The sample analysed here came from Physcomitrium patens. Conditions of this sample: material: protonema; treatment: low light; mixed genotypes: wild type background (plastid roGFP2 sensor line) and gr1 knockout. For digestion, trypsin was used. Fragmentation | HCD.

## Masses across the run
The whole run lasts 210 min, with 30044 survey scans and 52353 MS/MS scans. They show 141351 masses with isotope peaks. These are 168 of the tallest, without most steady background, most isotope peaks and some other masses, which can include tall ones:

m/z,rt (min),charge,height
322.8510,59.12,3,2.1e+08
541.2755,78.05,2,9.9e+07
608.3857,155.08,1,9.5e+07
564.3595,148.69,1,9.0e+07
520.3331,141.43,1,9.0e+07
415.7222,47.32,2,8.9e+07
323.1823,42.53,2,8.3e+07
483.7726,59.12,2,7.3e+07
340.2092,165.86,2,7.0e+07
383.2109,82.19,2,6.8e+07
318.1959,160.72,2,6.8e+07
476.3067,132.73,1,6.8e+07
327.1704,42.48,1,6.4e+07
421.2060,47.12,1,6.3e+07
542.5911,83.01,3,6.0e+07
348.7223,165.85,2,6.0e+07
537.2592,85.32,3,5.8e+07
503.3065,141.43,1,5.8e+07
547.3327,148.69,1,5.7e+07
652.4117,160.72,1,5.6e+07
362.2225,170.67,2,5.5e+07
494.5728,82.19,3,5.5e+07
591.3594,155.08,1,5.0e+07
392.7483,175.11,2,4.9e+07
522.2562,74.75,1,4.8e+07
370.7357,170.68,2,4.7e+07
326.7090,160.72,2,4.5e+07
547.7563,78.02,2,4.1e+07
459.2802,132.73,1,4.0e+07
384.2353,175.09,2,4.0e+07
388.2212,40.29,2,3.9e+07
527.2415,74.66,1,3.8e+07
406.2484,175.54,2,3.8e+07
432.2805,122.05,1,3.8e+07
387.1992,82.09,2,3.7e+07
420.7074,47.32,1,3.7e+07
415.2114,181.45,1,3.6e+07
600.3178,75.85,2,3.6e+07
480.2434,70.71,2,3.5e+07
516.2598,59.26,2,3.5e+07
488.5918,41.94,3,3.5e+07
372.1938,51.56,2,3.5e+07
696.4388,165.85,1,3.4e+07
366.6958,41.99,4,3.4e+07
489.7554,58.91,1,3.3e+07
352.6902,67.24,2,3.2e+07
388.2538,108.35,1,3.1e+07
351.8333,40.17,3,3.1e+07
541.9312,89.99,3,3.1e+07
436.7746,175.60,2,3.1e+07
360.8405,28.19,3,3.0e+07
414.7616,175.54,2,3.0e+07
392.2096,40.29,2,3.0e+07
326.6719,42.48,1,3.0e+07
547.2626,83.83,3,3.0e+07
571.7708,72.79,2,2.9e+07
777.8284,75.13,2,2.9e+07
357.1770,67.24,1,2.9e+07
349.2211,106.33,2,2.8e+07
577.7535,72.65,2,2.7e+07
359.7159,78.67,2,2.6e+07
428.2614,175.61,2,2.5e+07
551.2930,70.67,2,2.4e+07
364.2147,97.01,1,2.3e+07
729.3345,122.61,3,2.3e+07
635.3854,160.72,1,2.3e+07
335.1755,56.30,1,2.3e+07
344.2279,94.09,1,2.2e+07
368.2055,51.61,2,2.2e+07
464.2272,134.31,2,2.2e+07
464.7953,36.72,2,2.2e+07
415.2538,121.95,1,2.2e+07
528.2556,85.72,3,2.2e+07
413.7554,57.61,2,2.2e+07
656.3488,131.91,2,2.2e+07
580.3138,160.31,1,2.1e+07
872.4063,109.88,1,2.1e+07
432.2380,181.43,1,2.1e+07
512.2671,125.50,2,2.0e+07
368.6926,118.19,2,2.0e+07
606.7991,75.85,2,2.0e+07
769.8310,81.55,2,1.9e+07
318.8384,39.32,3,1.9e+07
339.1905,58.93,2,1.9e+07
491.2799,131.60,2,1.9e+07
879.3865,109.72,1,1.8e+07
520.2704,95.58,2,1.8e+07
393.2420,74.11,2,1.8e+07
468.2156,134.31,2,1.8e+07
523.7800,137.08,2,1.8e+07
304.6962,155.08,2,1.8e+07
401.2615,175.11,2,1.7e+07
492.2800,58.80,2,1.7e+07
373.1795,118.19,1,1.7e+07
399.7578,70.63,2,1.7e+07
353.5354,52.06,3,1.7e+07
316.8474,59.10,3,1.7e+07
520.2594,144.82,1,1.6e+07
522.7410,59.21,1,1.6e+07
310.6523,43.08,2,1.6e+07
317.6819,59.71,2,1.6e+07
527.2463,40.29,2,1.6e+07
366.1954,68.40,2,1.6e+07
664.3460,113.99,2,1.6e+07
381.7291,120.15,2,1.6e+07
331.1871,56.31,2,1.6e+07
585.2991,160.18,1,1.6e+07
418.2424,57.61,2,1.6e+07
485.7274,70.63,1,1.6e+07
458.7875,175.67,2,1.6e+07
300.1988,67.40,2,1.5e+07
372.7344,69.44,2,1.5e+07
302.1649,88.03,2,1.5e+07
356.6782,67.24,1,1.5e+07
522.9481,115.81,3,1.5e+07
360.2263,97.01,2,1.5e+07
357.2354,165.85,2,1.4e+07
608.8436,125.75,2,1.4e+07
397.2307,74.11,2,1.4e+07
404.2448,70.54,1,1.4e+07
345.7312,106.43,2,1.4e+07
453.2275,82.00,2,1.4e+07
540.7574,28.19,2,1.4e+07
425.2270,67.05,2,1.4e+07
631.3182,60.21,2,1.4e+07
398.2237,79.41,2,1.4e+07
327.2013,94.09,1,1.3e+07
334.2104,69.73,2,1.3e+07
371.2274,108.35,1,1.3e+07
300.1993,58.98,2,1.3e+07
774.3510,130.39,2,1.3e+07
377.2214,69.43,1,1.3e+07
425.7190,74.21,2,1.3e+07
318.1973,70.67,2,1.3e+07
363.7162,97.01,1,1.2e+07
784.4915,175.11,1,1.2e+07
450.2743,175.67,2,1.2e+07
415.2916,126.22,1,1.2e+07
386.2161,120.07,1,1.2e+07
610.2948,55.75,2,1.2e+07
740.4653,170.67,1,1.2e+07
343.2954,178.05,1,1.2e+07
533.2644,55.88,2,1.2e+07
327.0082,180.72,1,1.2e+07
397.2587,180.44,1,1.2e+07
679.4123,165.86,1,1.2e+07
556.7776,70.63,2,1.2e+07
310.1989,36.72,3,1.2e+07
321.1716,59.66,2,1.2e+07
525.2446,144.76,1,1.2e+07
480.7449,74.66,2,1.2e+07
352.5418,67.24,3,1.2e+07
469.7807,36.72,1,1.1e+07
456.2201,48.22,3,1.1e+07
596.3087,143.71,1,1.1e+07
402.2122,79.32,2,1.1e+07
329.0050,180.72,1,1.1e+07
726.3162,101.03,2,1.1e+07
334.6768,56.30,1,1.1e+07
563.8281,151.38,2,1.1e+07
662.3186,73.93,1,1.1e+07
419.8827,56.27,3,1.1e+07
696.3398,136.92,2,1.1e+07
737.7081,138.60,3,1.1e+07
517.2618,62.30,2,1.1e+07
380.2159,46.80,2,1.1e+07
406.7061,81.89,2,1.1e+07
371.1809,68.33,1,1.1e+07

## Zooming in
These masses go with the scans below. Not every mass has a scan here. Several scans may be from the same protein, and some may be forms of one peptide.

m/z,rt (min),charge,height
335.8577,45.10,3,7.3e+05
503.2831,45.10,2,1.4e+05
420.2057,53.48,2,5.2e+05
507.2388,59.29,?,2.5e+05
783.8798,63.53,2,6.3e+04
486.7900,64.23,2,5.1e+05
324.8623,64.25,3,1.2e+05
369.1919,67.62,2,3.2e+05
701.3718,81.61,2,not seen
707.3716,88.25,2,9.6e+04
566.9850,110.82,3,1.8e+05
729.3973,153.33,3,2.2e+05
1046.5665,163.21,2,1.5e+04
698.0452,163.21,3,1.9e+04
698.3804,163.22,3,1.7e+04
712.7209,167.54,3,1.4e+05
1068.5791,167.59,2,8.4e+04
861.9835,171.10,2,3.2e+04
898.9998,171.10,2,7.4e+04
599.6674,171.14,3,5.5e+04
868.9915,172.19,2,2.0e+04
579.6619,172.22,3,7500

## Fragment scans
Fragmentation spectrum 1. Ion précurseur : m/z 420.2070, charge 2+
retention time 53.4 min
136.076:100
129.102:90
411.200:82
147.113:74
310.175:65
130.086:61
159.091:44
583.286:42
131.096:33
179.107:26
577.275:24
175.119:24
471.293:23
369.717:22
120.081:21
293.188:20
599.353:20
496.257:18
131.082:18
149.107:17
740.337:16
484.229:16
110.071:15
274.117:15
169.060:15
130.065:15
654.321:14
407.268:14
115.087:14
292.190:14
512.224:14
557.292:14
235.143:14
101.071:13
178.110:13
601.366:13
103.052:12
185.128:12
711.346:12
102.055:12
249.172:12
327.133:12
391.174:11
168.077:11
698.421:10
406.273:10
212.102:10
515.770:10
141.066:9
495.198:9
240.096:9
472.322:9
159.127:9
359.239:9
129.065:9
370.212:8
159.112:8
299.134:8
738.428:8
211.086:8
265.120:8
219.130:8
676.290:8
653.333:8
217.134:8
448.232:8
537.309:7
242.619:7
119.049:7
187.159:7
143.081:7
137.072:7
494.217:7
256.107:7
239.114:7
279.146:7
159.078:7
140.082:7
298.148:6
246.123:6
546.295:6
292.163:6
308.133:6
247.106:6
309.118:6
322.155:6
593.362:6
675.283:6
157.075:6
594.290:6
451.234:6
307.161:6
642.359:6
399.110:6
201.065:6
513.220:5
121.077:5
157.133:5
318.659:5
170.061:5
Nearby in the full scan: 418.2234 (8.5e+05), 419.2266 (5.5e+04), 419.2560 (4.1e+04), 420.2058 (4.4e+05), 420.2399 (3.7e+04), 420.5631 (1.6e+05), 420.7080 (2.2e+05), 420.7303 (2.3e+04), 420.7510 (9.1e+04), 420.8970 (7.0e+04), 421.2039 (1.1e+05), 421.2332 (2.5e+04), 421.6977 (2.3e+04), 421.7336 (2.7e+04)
Peaks accounted for:
147.113	y_1 +K
310.175	y_2 +Y
496.257	y_3 +W
583.286	y_4 +S
654.321	y_5 +A
711.346	y_6 +G
129.102	y_1-H2O
130.086	y_1-NH3
292.163	y_2-H2O
318.659	y_5-H2O++
168.077	b_2-H2O
169.060	b_2-NH3
239.114	b_3-H2O
240.096	b_3-NH3
327.133	b_4-NH3
512.224	b_5-H2O
675.283	b_6-H2O
101.071	a_1
411.200	prec-H2O++
136.076	Y immonium
159.091	W immonium
Hits:
#1 QGASWYK (confident)
Protein: Large ribosomal subunit protein uL4 C-terminal domain-containing protein (LOC112275957, A9RI50)
Another precursor seems to contribute: TKYEHELALR (3+), giving y_1 175.119, y_3 359.239, y_4 472.322, y_5 601.366, y_6 738.428

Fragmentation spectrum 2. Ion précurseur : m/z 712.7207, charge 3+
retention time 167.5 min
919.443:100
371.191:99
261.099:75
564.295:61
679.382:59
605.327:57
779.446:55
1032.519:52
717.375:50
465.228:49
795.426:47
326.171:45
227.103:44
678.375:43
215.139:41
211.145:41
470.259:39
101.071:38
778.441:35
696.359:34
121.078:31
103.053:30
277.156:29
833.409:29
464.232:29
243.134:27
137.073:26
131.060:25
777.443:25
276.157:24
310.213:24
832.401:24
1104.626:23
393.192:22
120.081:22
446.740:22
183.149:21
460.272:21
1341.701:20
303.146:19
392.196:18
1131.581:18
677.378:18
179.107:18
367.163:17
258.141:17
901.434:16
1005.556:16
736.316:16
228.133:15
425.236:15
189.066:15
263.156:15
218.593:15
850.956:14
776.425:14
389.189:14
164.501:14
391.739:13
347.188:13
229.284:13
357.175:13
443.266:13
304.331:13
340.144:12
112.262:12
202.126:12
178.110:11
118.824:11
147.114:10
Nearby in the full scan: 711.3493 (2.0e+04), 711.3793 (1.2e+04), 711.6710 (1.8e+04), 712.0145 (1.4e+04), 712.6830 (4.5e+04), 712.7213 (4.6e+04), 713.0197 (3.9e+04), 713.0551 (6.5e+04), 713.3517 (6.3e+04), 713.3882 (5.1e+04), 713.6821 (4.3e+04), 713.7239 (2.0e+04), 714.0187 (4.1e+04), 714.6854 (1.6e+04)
Peaks accounted for:
147.114	y_1 +K
276.157	y_2 +E
460.272	y_4 +AI
717.375	y_7 +GAE
832.401	y_8 +D
919.443	y_9 +S
1032.519	y_10 +L
1131.581	y_11 +V
1341.701	y_13 +PL
243.134	b_2 +IE
371.191	b_3 +Q
470.259	b_4 +V
696.359	b_6 +PE
795.426	b_7 +V
1005.556	b_9 +PL
1104.626	b_10 +V
258.141	y_2-H2O
901.434	y_9-H2O
776.425	y_15-H2O++
215.139	a_2
310.213	internal VPL
326.171	internal VPE
357.175	internal EQV
425.236	internal VPEV
101.071	Q immonium
Hits:
#1 IEQVPEVPLVLSDGAEAIEK (confident)
Protein: Large ribosomal subunit protein uL4 C-terminal domain-containing protein (LOC112275957, A9RI50)

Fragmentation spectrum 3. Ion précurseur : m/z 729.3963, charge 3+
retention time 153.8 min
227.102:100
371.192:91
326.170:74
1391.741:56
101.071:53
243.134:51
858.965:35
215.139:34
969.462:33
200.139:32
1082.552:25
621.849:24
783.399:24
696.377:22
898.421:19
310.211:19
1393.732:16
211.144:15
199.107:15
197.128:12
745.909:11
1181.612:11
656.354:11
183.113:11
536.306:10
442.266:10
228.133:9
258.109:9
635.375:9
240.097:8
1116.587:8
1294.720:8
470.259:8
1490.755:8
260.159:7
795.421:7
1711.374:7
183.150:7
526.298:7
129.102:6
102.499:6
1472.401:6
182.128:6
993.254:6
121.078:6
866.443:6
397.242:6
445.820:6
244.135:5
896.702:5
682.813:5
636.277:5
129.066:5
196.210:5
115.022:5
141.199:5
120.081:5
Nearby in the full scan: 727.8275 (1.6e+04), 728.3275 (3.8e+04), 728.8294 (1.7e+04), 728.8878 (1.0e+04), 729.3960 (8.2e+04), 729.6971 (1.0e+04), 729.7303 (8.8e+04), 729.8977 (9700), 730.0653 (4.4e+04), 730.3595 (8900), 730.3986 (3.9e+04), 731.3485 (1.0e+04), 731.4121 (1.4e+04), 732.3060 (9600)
Peaks accounted for:
526.298	y_4
783.399	y_7 +GAE
898.421	y_8 +D
969.462	y_9 +A
1082.552	y_10 +L
1181.612	y_11 +V
1294.720	y_12 +L
1391.741	y_13 +P
696.377	y_13++
745.909	y_14++ +V
858.965	y_16++ +PE
243.134	b_2 +IE
371.192	b_3 +Q
470.259	b_4 +V
795.421	b_7 +PEV
129.102	y_1-H2O
215.139	a_2
442.266	a_4
129.066	internal GA
183.150	internal PL-CO
197.128	internal VP
199.107	internal PE-CO
200.139	internal QV-CO
211.144	internal PL
227.102	internal PE
228.133	internal QV
240.097	internal EQ-H2O
258.109	internal EQ
310.211	internal VPL
326.170	internal VPE
536.306	internal PEVPL
635.375	internal PEVPLV
101.071	Q immonium
Hits:
#1 IEQVPEVPLVLADGAEHIEK (confident)
Protein: a variant or close relative of Large ribosomal subunit protein uL4 C-terminal domain-containing protein (LOC112275957, A9RI50)

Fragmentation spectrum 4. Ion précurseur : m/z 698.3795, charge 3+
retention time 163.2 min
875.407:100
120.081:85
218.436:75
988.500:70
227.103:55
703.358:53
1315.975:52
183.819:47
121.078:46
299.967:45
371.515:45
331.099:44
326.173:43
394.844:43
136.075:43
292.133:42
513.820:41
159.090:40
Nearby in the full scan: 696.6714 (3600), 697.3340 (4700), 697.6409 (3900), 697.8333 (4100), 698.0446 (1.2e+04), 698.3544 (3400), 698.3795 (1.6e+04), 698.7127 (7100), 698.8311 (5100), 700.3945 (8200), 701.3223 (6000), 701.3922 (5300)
Peaks accounted for:
703.358	y_7
875.407	y_9 +GD
988.500	y_10 +L
326.173	internal VPE
Hits:
#1 IEQVPEVPLVLGDGAEGIEK isolated at M+1 (possible)
Protein: a variant or close relative of Large ribosomal subunit protein uL4 C-terminal domain-containing protein (LOC112275957, A9RI50), if the peptide is right

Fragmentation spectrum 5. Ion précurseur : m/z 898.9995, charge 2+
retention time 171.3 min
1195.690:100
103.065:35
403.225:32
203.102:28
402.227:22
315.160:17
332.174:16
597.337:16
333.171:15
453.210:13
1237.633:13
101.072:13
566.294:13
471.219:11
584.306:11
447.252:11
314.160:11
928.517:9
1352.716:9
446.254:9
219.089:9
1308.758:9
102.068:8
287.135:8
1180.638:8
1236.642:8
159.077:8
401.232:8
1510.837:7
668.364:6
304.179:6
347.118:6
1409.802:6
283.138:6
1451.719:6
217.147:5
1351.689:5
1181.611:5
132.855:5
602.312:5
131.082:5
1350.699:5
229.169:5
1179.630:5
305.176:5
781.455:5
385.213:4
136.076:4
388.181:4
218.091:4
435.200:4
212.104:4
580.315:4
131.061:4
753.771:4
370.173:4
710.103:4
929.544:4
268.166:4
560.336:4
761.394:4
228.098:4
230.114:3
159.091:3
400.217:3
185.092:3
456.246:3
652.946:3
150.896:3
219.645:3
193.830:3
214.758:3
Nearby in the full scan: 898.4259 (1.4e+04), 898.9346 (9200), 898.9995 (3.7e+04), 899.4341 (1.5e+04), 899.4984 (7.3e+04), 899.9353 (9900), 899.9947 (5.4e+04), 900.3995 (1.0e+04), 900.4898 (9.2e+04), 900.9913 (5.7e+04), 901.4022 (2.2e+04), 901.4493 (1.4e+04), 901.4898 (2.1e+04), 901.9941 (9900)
Peaks accounted for:
597.337	y_5
668.364	y_6 +A
781.455	y_7 +L
928.517	y_8 +F
1195.690	y_11 +PAV
1308.758	y_12 +L
1409.802	y_13 +T
1510.837	y_14 +T
159.077	b_2 +SA
287.135	b_3 +Q
388.181	b_4 +T
602.312	b_6 +TL
580.315	y_5-NH3
456.246	y_8-NH3++
370.173	b_4-H2O
471.219	b_5-H2O
584.306	b_6-H2O
131.082	a_2
268.166	internal PAV
101.072	Q immonium
Hits:
#1 SAQTTLPAVFLAPIRPD (confident)
Protein: Large ribosomal subunit protein uL4 C-terminal domain-containing protein (LOC112275957, A9RI50)

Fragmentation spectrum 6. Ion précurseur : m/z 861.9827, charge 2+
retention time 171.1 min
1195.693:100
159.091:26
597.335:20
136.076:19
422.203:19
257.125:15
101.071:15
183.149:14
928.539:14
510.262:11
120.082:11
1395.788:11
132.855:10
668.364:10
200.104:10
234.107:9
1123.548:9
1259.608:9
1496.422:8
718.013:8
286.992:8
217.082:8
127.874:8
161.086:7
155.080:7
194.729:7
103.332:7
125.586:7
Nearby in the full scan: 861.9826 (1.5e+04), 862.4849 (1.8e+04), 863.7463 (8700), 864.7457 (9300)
Peaks accounted for:
597.335	y_5
668.364	y_6 +A
928.539	y_8 +FL
1195.693	y_11 +PAV
1395.788	y_13 +SL
257.125	b_3 +GAQ
510.262	b_6-H2O
101.071	a_2
200.104	internal AQ
120.082	F immonium
Hits:
#1 GAQASLPAVFLAPIRPD (probable)
Protein: a variant or close relative of Large ribosomal subunit protein uL4 C-terminal domain-containing protein (LOC112275957, A9RI50)

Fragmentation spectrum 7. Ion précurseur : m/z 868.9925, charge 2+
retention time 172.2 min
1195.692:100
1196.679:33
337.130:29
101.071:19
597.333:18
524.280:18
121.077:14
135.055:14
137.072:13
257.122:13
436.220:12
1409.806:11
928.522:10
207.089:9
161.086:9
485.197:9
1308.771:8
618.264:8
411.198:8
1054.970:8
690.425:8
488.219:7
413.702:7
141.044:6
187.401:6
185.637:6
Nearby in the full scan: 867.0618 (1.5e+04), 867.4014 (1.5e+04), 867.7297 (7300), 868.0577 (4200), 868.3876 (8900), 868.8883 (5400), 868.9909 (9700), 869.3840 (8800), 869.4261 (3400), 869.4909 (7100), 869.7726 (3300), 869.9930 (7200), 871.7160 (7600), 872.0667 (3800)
Peaks accounted for:
597.333	y_5
928.522	y_8 +FLA
1195.692	y_11 +PAV
1308.771	y_12 +L
1409.806	y_13 +T
257.122	b_3 +GAQ
411.198	b_5-H2O
524.280	b_6-H2O
101.071	a_2
Hits:
#1 GAQATLPAVFLAPIRPD (probable)
Protein: a variant or close relative of Large ribosomal subunit protein uL4 C-terminal domain-containing protein (LOC112275957, A9RI50)

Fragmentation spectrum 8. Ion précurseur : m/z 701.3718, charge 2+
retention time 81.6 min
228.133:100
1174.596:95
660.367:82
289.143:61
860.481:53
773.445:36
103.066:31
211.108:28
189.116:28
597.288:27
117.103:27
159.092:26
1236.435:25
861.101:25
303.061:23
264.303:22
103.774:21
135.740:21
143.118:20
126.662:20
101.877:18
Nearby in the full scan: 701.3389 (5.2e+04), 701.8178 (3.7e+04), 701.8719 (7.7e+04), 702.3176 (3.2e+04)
Peaks accounted for:
660.367	y_6
773.445	y_7 +L
860.481	y_8 +S
1174.596	y_11 +ANE
228.133	b_2 +VQ
211.108	b_2-NH3
Hits:
#1 VQANESLPVTTSR (probable)
Protein: Mg-protoporphyrin IX chelatase (LOC112287731, A0A2K1JXH1)

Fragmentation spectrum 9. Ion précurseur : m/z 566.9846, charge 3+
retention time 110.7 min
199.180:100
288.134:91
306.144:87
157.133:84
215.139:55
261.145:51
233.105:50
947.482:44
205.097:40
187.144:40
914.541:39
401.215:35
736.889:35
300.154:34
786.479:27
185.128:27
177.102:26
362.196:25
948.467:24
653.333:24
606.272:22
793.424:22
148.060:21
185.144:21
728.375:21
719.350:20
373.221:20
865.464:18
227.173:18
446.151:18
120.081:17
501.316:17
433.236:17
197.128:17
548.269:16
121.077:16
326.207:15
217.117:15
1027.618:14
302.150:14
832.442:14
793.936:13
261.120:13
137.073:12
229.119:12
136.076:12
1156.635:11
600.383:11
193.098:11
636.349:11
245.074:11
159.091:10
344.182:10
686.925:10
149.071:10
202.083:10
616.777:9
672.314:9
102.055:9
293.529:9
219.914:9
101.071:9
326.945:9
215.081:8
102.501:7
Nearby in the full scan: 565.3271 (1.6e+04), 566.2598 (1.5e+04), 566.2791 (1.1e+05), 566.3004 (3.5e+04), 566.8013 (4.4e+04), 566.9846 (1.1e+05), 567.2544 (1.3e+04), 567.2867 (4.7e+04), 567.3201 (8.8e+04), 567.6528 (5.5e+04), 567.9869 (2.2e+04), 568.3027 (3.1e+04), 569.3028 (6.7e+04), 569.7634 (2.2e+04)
Peaks accounted for:
501.316	y_4
600.383	y_5 +V
786.479	y_7 +SV
914.541	y_8 +Q
1027.618	y_9 +I
636.349	y_11++ +DE
736.889	y_13++ +NS
793.424	y_14++ +I
227.173	b_2 +II
672.314	b_6
728.375	y_13-NH3++
199.180	a_2
446.151	internal NSDE
101.071	Q immonium
102.055	E immonium
Hits:
#1 IINSDEIQSVVRPTK (confident)
Protein: a variant or close relative of Large ribosomal subunit protein uL4 C-terminal domain-containing protein (LOC112275957, A9RI50)
Another precursor seems to contribute: AIDLIDEAGSK (2+), giving b_2 185.128, b_3 300.154, y_6 606.272, y_7 719.350, y_8 832.442

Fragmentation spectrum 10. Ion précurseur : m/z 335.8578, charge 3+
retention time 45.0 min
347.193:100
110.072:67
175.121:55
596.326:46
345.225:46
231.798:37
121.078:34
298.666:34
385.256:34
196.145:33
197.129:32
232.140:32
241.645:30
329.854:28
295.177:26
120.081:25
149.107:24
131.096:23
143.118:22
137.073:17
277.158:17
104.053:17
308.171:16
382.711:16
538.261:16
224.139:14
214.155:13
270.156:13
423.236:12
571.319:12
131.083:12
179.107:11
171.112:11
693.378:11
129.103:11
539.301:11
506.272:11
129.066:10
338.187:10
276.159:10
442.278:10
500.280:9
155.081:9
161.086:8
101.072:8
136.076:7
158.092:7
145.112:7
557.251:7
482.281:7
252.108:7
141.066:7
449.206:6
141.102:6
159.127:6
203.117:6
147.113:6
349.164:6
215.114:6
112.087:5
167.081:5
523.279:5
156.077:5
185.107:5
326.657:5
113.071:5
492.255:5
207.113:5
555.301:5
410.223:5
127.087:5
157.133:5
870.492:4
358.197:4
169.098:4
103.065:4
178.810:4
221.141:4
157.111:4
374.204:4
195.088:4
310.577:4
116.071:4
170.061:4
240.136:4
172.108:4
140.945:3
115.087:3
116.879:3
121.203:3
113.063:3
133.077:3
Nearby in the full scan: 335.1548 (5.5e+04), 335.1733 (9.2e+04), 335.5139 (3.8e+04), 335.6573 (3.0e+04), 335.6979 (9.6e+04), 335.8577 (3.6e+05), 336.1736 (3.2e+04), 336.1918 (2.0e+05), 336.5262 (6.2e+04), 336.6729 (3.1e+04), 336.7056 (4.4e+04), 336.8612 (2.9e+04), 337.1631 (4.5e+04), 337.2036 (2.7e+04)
Peaks accounted for:
175.121	y_1 +R
232.140	y_2 +G
345.225	y_3 +L
482.281	y_4 +H
241.645	y_4++
539.301	y_5 +G
270.156	y_5++
596.326	y_6 +G
298.666	y_6++
693.378	y_7 +P
347.193	y_7++
231.798	y_7+++
382.711	y_8++ +A
158.092	y_1-NH3
215.114	y_2-NH3
224.139	b_2-H2O
295.177	b_3-H2O
506.272	b_6-H2O
101.072	a_1
214.155	a_2
329.854	prec-H2O+++
127.087	internal PG-CO
141.102	internal AP-CO
143.118	internal LG-CO
155.081	internal PG
169.098	internal AP
171.112	internal LG
195.088	internal GH
252.108	internal GGH
308.171	internal GHL
349.164	internal PGGH
110.072	H immonium
112.087	R-NH3 immonium
Hits:
#1 QLAPGGHLGR (confident)
Protein: Large ribosomal subunit protein uL4 C-terminal domain-containing protein (LOC112275957, A9RI50)

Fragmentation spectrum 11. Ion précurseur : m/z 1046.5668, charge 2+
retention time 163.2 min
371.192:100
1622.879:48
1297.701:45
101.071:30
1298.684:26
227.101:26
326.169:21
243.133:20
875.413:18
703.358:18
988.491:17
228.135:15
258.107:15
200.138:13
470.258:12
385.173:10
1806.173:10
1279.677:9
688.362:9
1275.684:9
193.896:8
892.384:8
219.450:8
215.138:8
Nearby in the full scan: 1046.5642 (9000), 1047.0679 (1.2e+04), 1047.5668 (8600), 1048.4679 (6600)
Peaks accounted for:
703.358	y_7
875.413	y_9 +GD
988.491	y_10 +L
1297.701	y_13 +PLV
1622.879	y_16 +PEV
243.133	b_2 +IE
371.192	b_3 +Q
470.258	b_4 +V
1279.677	y_13-H2O
215.138	a_2
200.138	internal QV-CO
227.101	internal PE
228.135	internal QV
258.107	internal EQ
326.169	internal VPE
101.071	Q immonium
Hits:
#1 IEQVPEVPLVLGDGAEGIEK (probable)
Protein: a variant or close relative of Large ribosomal subunit protein uL4 C-terminal domain-containing protein (LOC112275957, A9RI50)

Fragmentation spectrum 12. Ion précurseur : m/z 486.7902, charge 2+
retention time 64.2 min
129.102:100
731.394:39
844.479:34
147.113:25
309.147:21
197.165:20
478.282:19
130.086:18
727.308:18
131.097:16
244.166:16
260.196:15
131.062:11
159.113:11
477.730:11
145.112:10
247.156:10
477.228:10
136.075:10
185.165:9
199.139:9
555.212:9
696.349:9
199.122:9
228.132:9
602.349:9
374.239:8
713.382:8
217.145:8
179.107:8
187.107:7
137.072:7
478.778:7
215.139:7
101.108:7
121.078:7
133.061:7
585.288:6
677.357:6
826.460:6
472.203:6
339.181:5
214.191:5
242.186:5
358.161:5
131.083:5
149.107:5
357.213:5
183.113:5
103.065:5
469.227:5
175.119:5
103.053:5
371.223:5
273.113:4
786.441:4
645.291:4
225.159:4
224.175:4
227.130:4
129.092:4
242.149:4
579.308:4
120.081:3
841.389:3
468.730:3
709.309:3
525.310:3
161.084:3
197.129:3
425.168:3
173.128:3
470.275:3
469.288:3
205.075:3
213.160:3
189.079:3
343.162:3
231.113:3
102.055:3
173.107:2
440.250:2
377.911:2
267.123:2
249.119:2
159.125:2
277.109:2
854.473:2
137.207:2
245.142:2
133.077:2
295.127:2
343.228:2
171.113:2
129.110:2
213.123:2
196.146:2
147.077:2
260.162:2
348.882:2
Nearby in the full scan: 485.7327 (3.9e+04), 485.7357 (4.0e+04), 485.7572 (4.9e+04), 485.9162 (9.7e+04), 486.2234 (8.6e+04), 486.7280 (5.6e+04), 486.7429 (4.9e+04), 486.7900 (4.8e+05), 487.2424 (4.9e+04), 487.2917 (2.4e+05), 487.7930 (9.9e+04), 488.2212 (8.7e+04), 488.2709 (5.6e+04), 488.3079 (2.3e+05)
Peaks accounted for:
147.113	y_1 +K
260.196	y_2 +L
374.239	y_3 +N
244.166	y_4++ +L
602.349	y_5 +D
731.394	y_6 +E
844.479	y_7 +I
242.186	b_2 +KI
713.382	b_6
826.460	b_7 +L
129.102	y_1-H2O
130.086	y_1-NH3
357.213	y_3-NH3
224.175	b_2-H2O
225.159	b_2-NH3
469.227	b_4-NH3
696.349	b_6-NH3
101.108	a_1
214.191	a_2
343.162	internal DLN
358.161	internal IED
472.203	internal EDLN
102.055	E immonium
Hits:
#1 KIEDLNLK (confident)
Protein: Small ribosomal subunit protein uS19c (rps19, Q6YXK6)

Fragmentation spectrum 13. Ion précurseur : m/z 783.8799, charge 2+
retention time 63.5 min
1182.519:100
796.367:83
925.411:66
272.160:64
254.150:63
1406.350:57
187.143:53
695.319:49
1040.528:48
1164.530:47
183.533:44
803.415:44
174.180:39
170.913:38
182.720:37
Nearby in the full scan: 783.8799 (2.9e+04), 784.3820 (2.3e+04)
Peaks accounted for:
695.319	y_7
796.367	y_8 +T
925.411	y_9 +E
1182.519	y_11 +EQ
272.160	b_3 +VAT
254.150	b_3-H2O
Hits:
#1 VATLEQETSAESSSK (probable)
Protein: Mg-protoporphyrin IX chelatase (LOC112287731, A0A2K1JXH1)

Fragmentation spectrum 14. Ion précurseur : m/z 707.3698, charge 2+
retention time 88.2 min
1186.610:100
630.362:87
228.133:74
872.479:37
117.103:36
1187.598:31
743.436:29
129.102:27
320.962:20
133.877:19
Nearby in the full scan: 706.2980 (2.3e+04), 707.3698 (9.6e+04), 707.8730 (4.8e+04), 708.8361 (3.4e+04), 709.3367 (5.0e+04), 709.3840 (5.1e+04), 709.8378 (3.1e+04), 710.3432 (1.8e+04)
Peaks accounted for:
630.362	y_6
743.436	y_7 +L
872.479	y_8 +E
1186.610	y_11 +ANE
228.133	b_2 +VQ
Hits:
#1 VQANEELPVATSR (probable)
Protein: a variant or close relative of Mg-protoporphyrin IX chelatase (LOC112287731, A0A2K1JXH1)

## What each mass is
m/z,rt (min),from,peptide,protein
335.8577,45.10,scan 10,QLAPGGHLGR,Large ribosomal subunit protein uL4 C-terminal domain-containing protein (A9RI50)
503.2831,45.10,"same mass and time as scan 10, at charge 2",QLAPGGHLGR,Large ribosomal subunit protein uL4 C-terminal domain-containing protein (A9RI50)
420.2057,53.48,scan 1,QGASWYK,Large ribosomal subunit protein uL4 C-terminal domain-containing protein (A9RI50)
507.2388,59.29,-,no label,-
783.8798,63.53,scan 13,VATLEQETSAESSSK,Mg-protoporphyrin IX chelatase (A0A2K1JXH1)
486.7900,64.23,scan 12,KIEDLNLK,rps19
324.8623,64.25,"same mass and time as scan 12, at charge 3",KIEDLNLK,rps19
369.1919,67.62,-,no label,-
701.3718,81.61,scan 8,VQANESLPVTTSR,Mg-protoporphyrin IX chelatase (A0A2K1JXH1)
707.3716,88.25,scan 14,VQANEELPVATSR,a variant or close relative of Mg-protoporphyrin IX chelatase (A0A2K1JXH1)
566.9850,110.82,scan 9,IINSDEIQSVVRPTK,a variant or close relative of Large ribosomal subunit protein uL4 C-terminal domain-containing protein (A9RI50)
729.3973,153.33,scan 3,IEQVPEVPLVLADGAEHIEK,a variant or close relative of Large ribosomal subunit protein uL4 C-terminal domain-containing protein (A9RI50)
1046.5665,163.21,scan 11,IEQVPEVPLVLGDGAEGIEK,a variant or close relative of Large ribosomal subunit protein uL4 C-terminal domain-containing protein (A9RI50)
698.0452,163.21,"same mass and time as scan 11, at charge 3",IEQVPEVPLVLGDGAEGIEK,a variant or close relative of Large ribosomal subunit protein uL4 C-terminal domain-containing protein (A9RI50)
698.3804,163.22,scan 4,IEQVPEVPLVLGDGAEGIEK isolated at M+1 (uncertain),"a variant or close relative of Large ribosomal subunit protein uL4 C-terminal domain-containing protein (A9RI50), if the peptide is right"
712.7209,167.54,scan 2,IEQVPEVPLVLSDGAEAIEK,Large ribosomal subunit protein uL4 C-terminal domain-containing protein (A9RI50)
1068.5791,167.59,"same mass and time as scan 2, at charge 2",IEQVPEVPLVLSDGAEAIEK,Large ribosomal subunit protein uL4 C-terminal domain-containing protein (A9RI50)
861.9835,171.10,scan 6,GAQASLPAVFLAPIRPD,a variant or close relative of Large ribosomal subunit protein uL4 C-terminal domain-containing protein (A9RI50)
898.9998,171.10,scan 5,SAQTTLPAVFLAPIRPD,Large ribosomal subunit protein uL4 C-terminal domain-containing protein (A9RI50)
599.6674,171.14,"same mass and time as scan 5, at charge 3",SAQTTLPAVFLAPIRPD,Large ribosomal subunit protein uL4 C-terminal domain-containing protein (A9RI50)
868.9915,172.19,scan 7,GAQATLPAVFLAPIRPD,a variant or close relative of Large ribosomal subunit protein uL4 C-terminal domain-containing protein (A9RI50)
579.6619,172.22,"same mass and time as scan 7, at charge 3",GAQATLPAVFLAPIRPD,a variant or close relative of Large ribosomal subunit protein uL4 C-terminal domain-containing protein (A9RI50)

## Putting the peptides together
- Scans 1, 2, 3, 5, 6, 7, 9, 10 and 11: 9 peptides of Large ribosomal subunit protein uL4 C-terminal domain-containing protein (LOC112275957, A9RI50) or of its close relatives. Scan 4 may belong here too.
- Scans 8, 13 and 14: 3 peptides of Mg-protoporphyrin IX chelatase (LOC112287731, A0A2K1JXH1) or of its close relatives.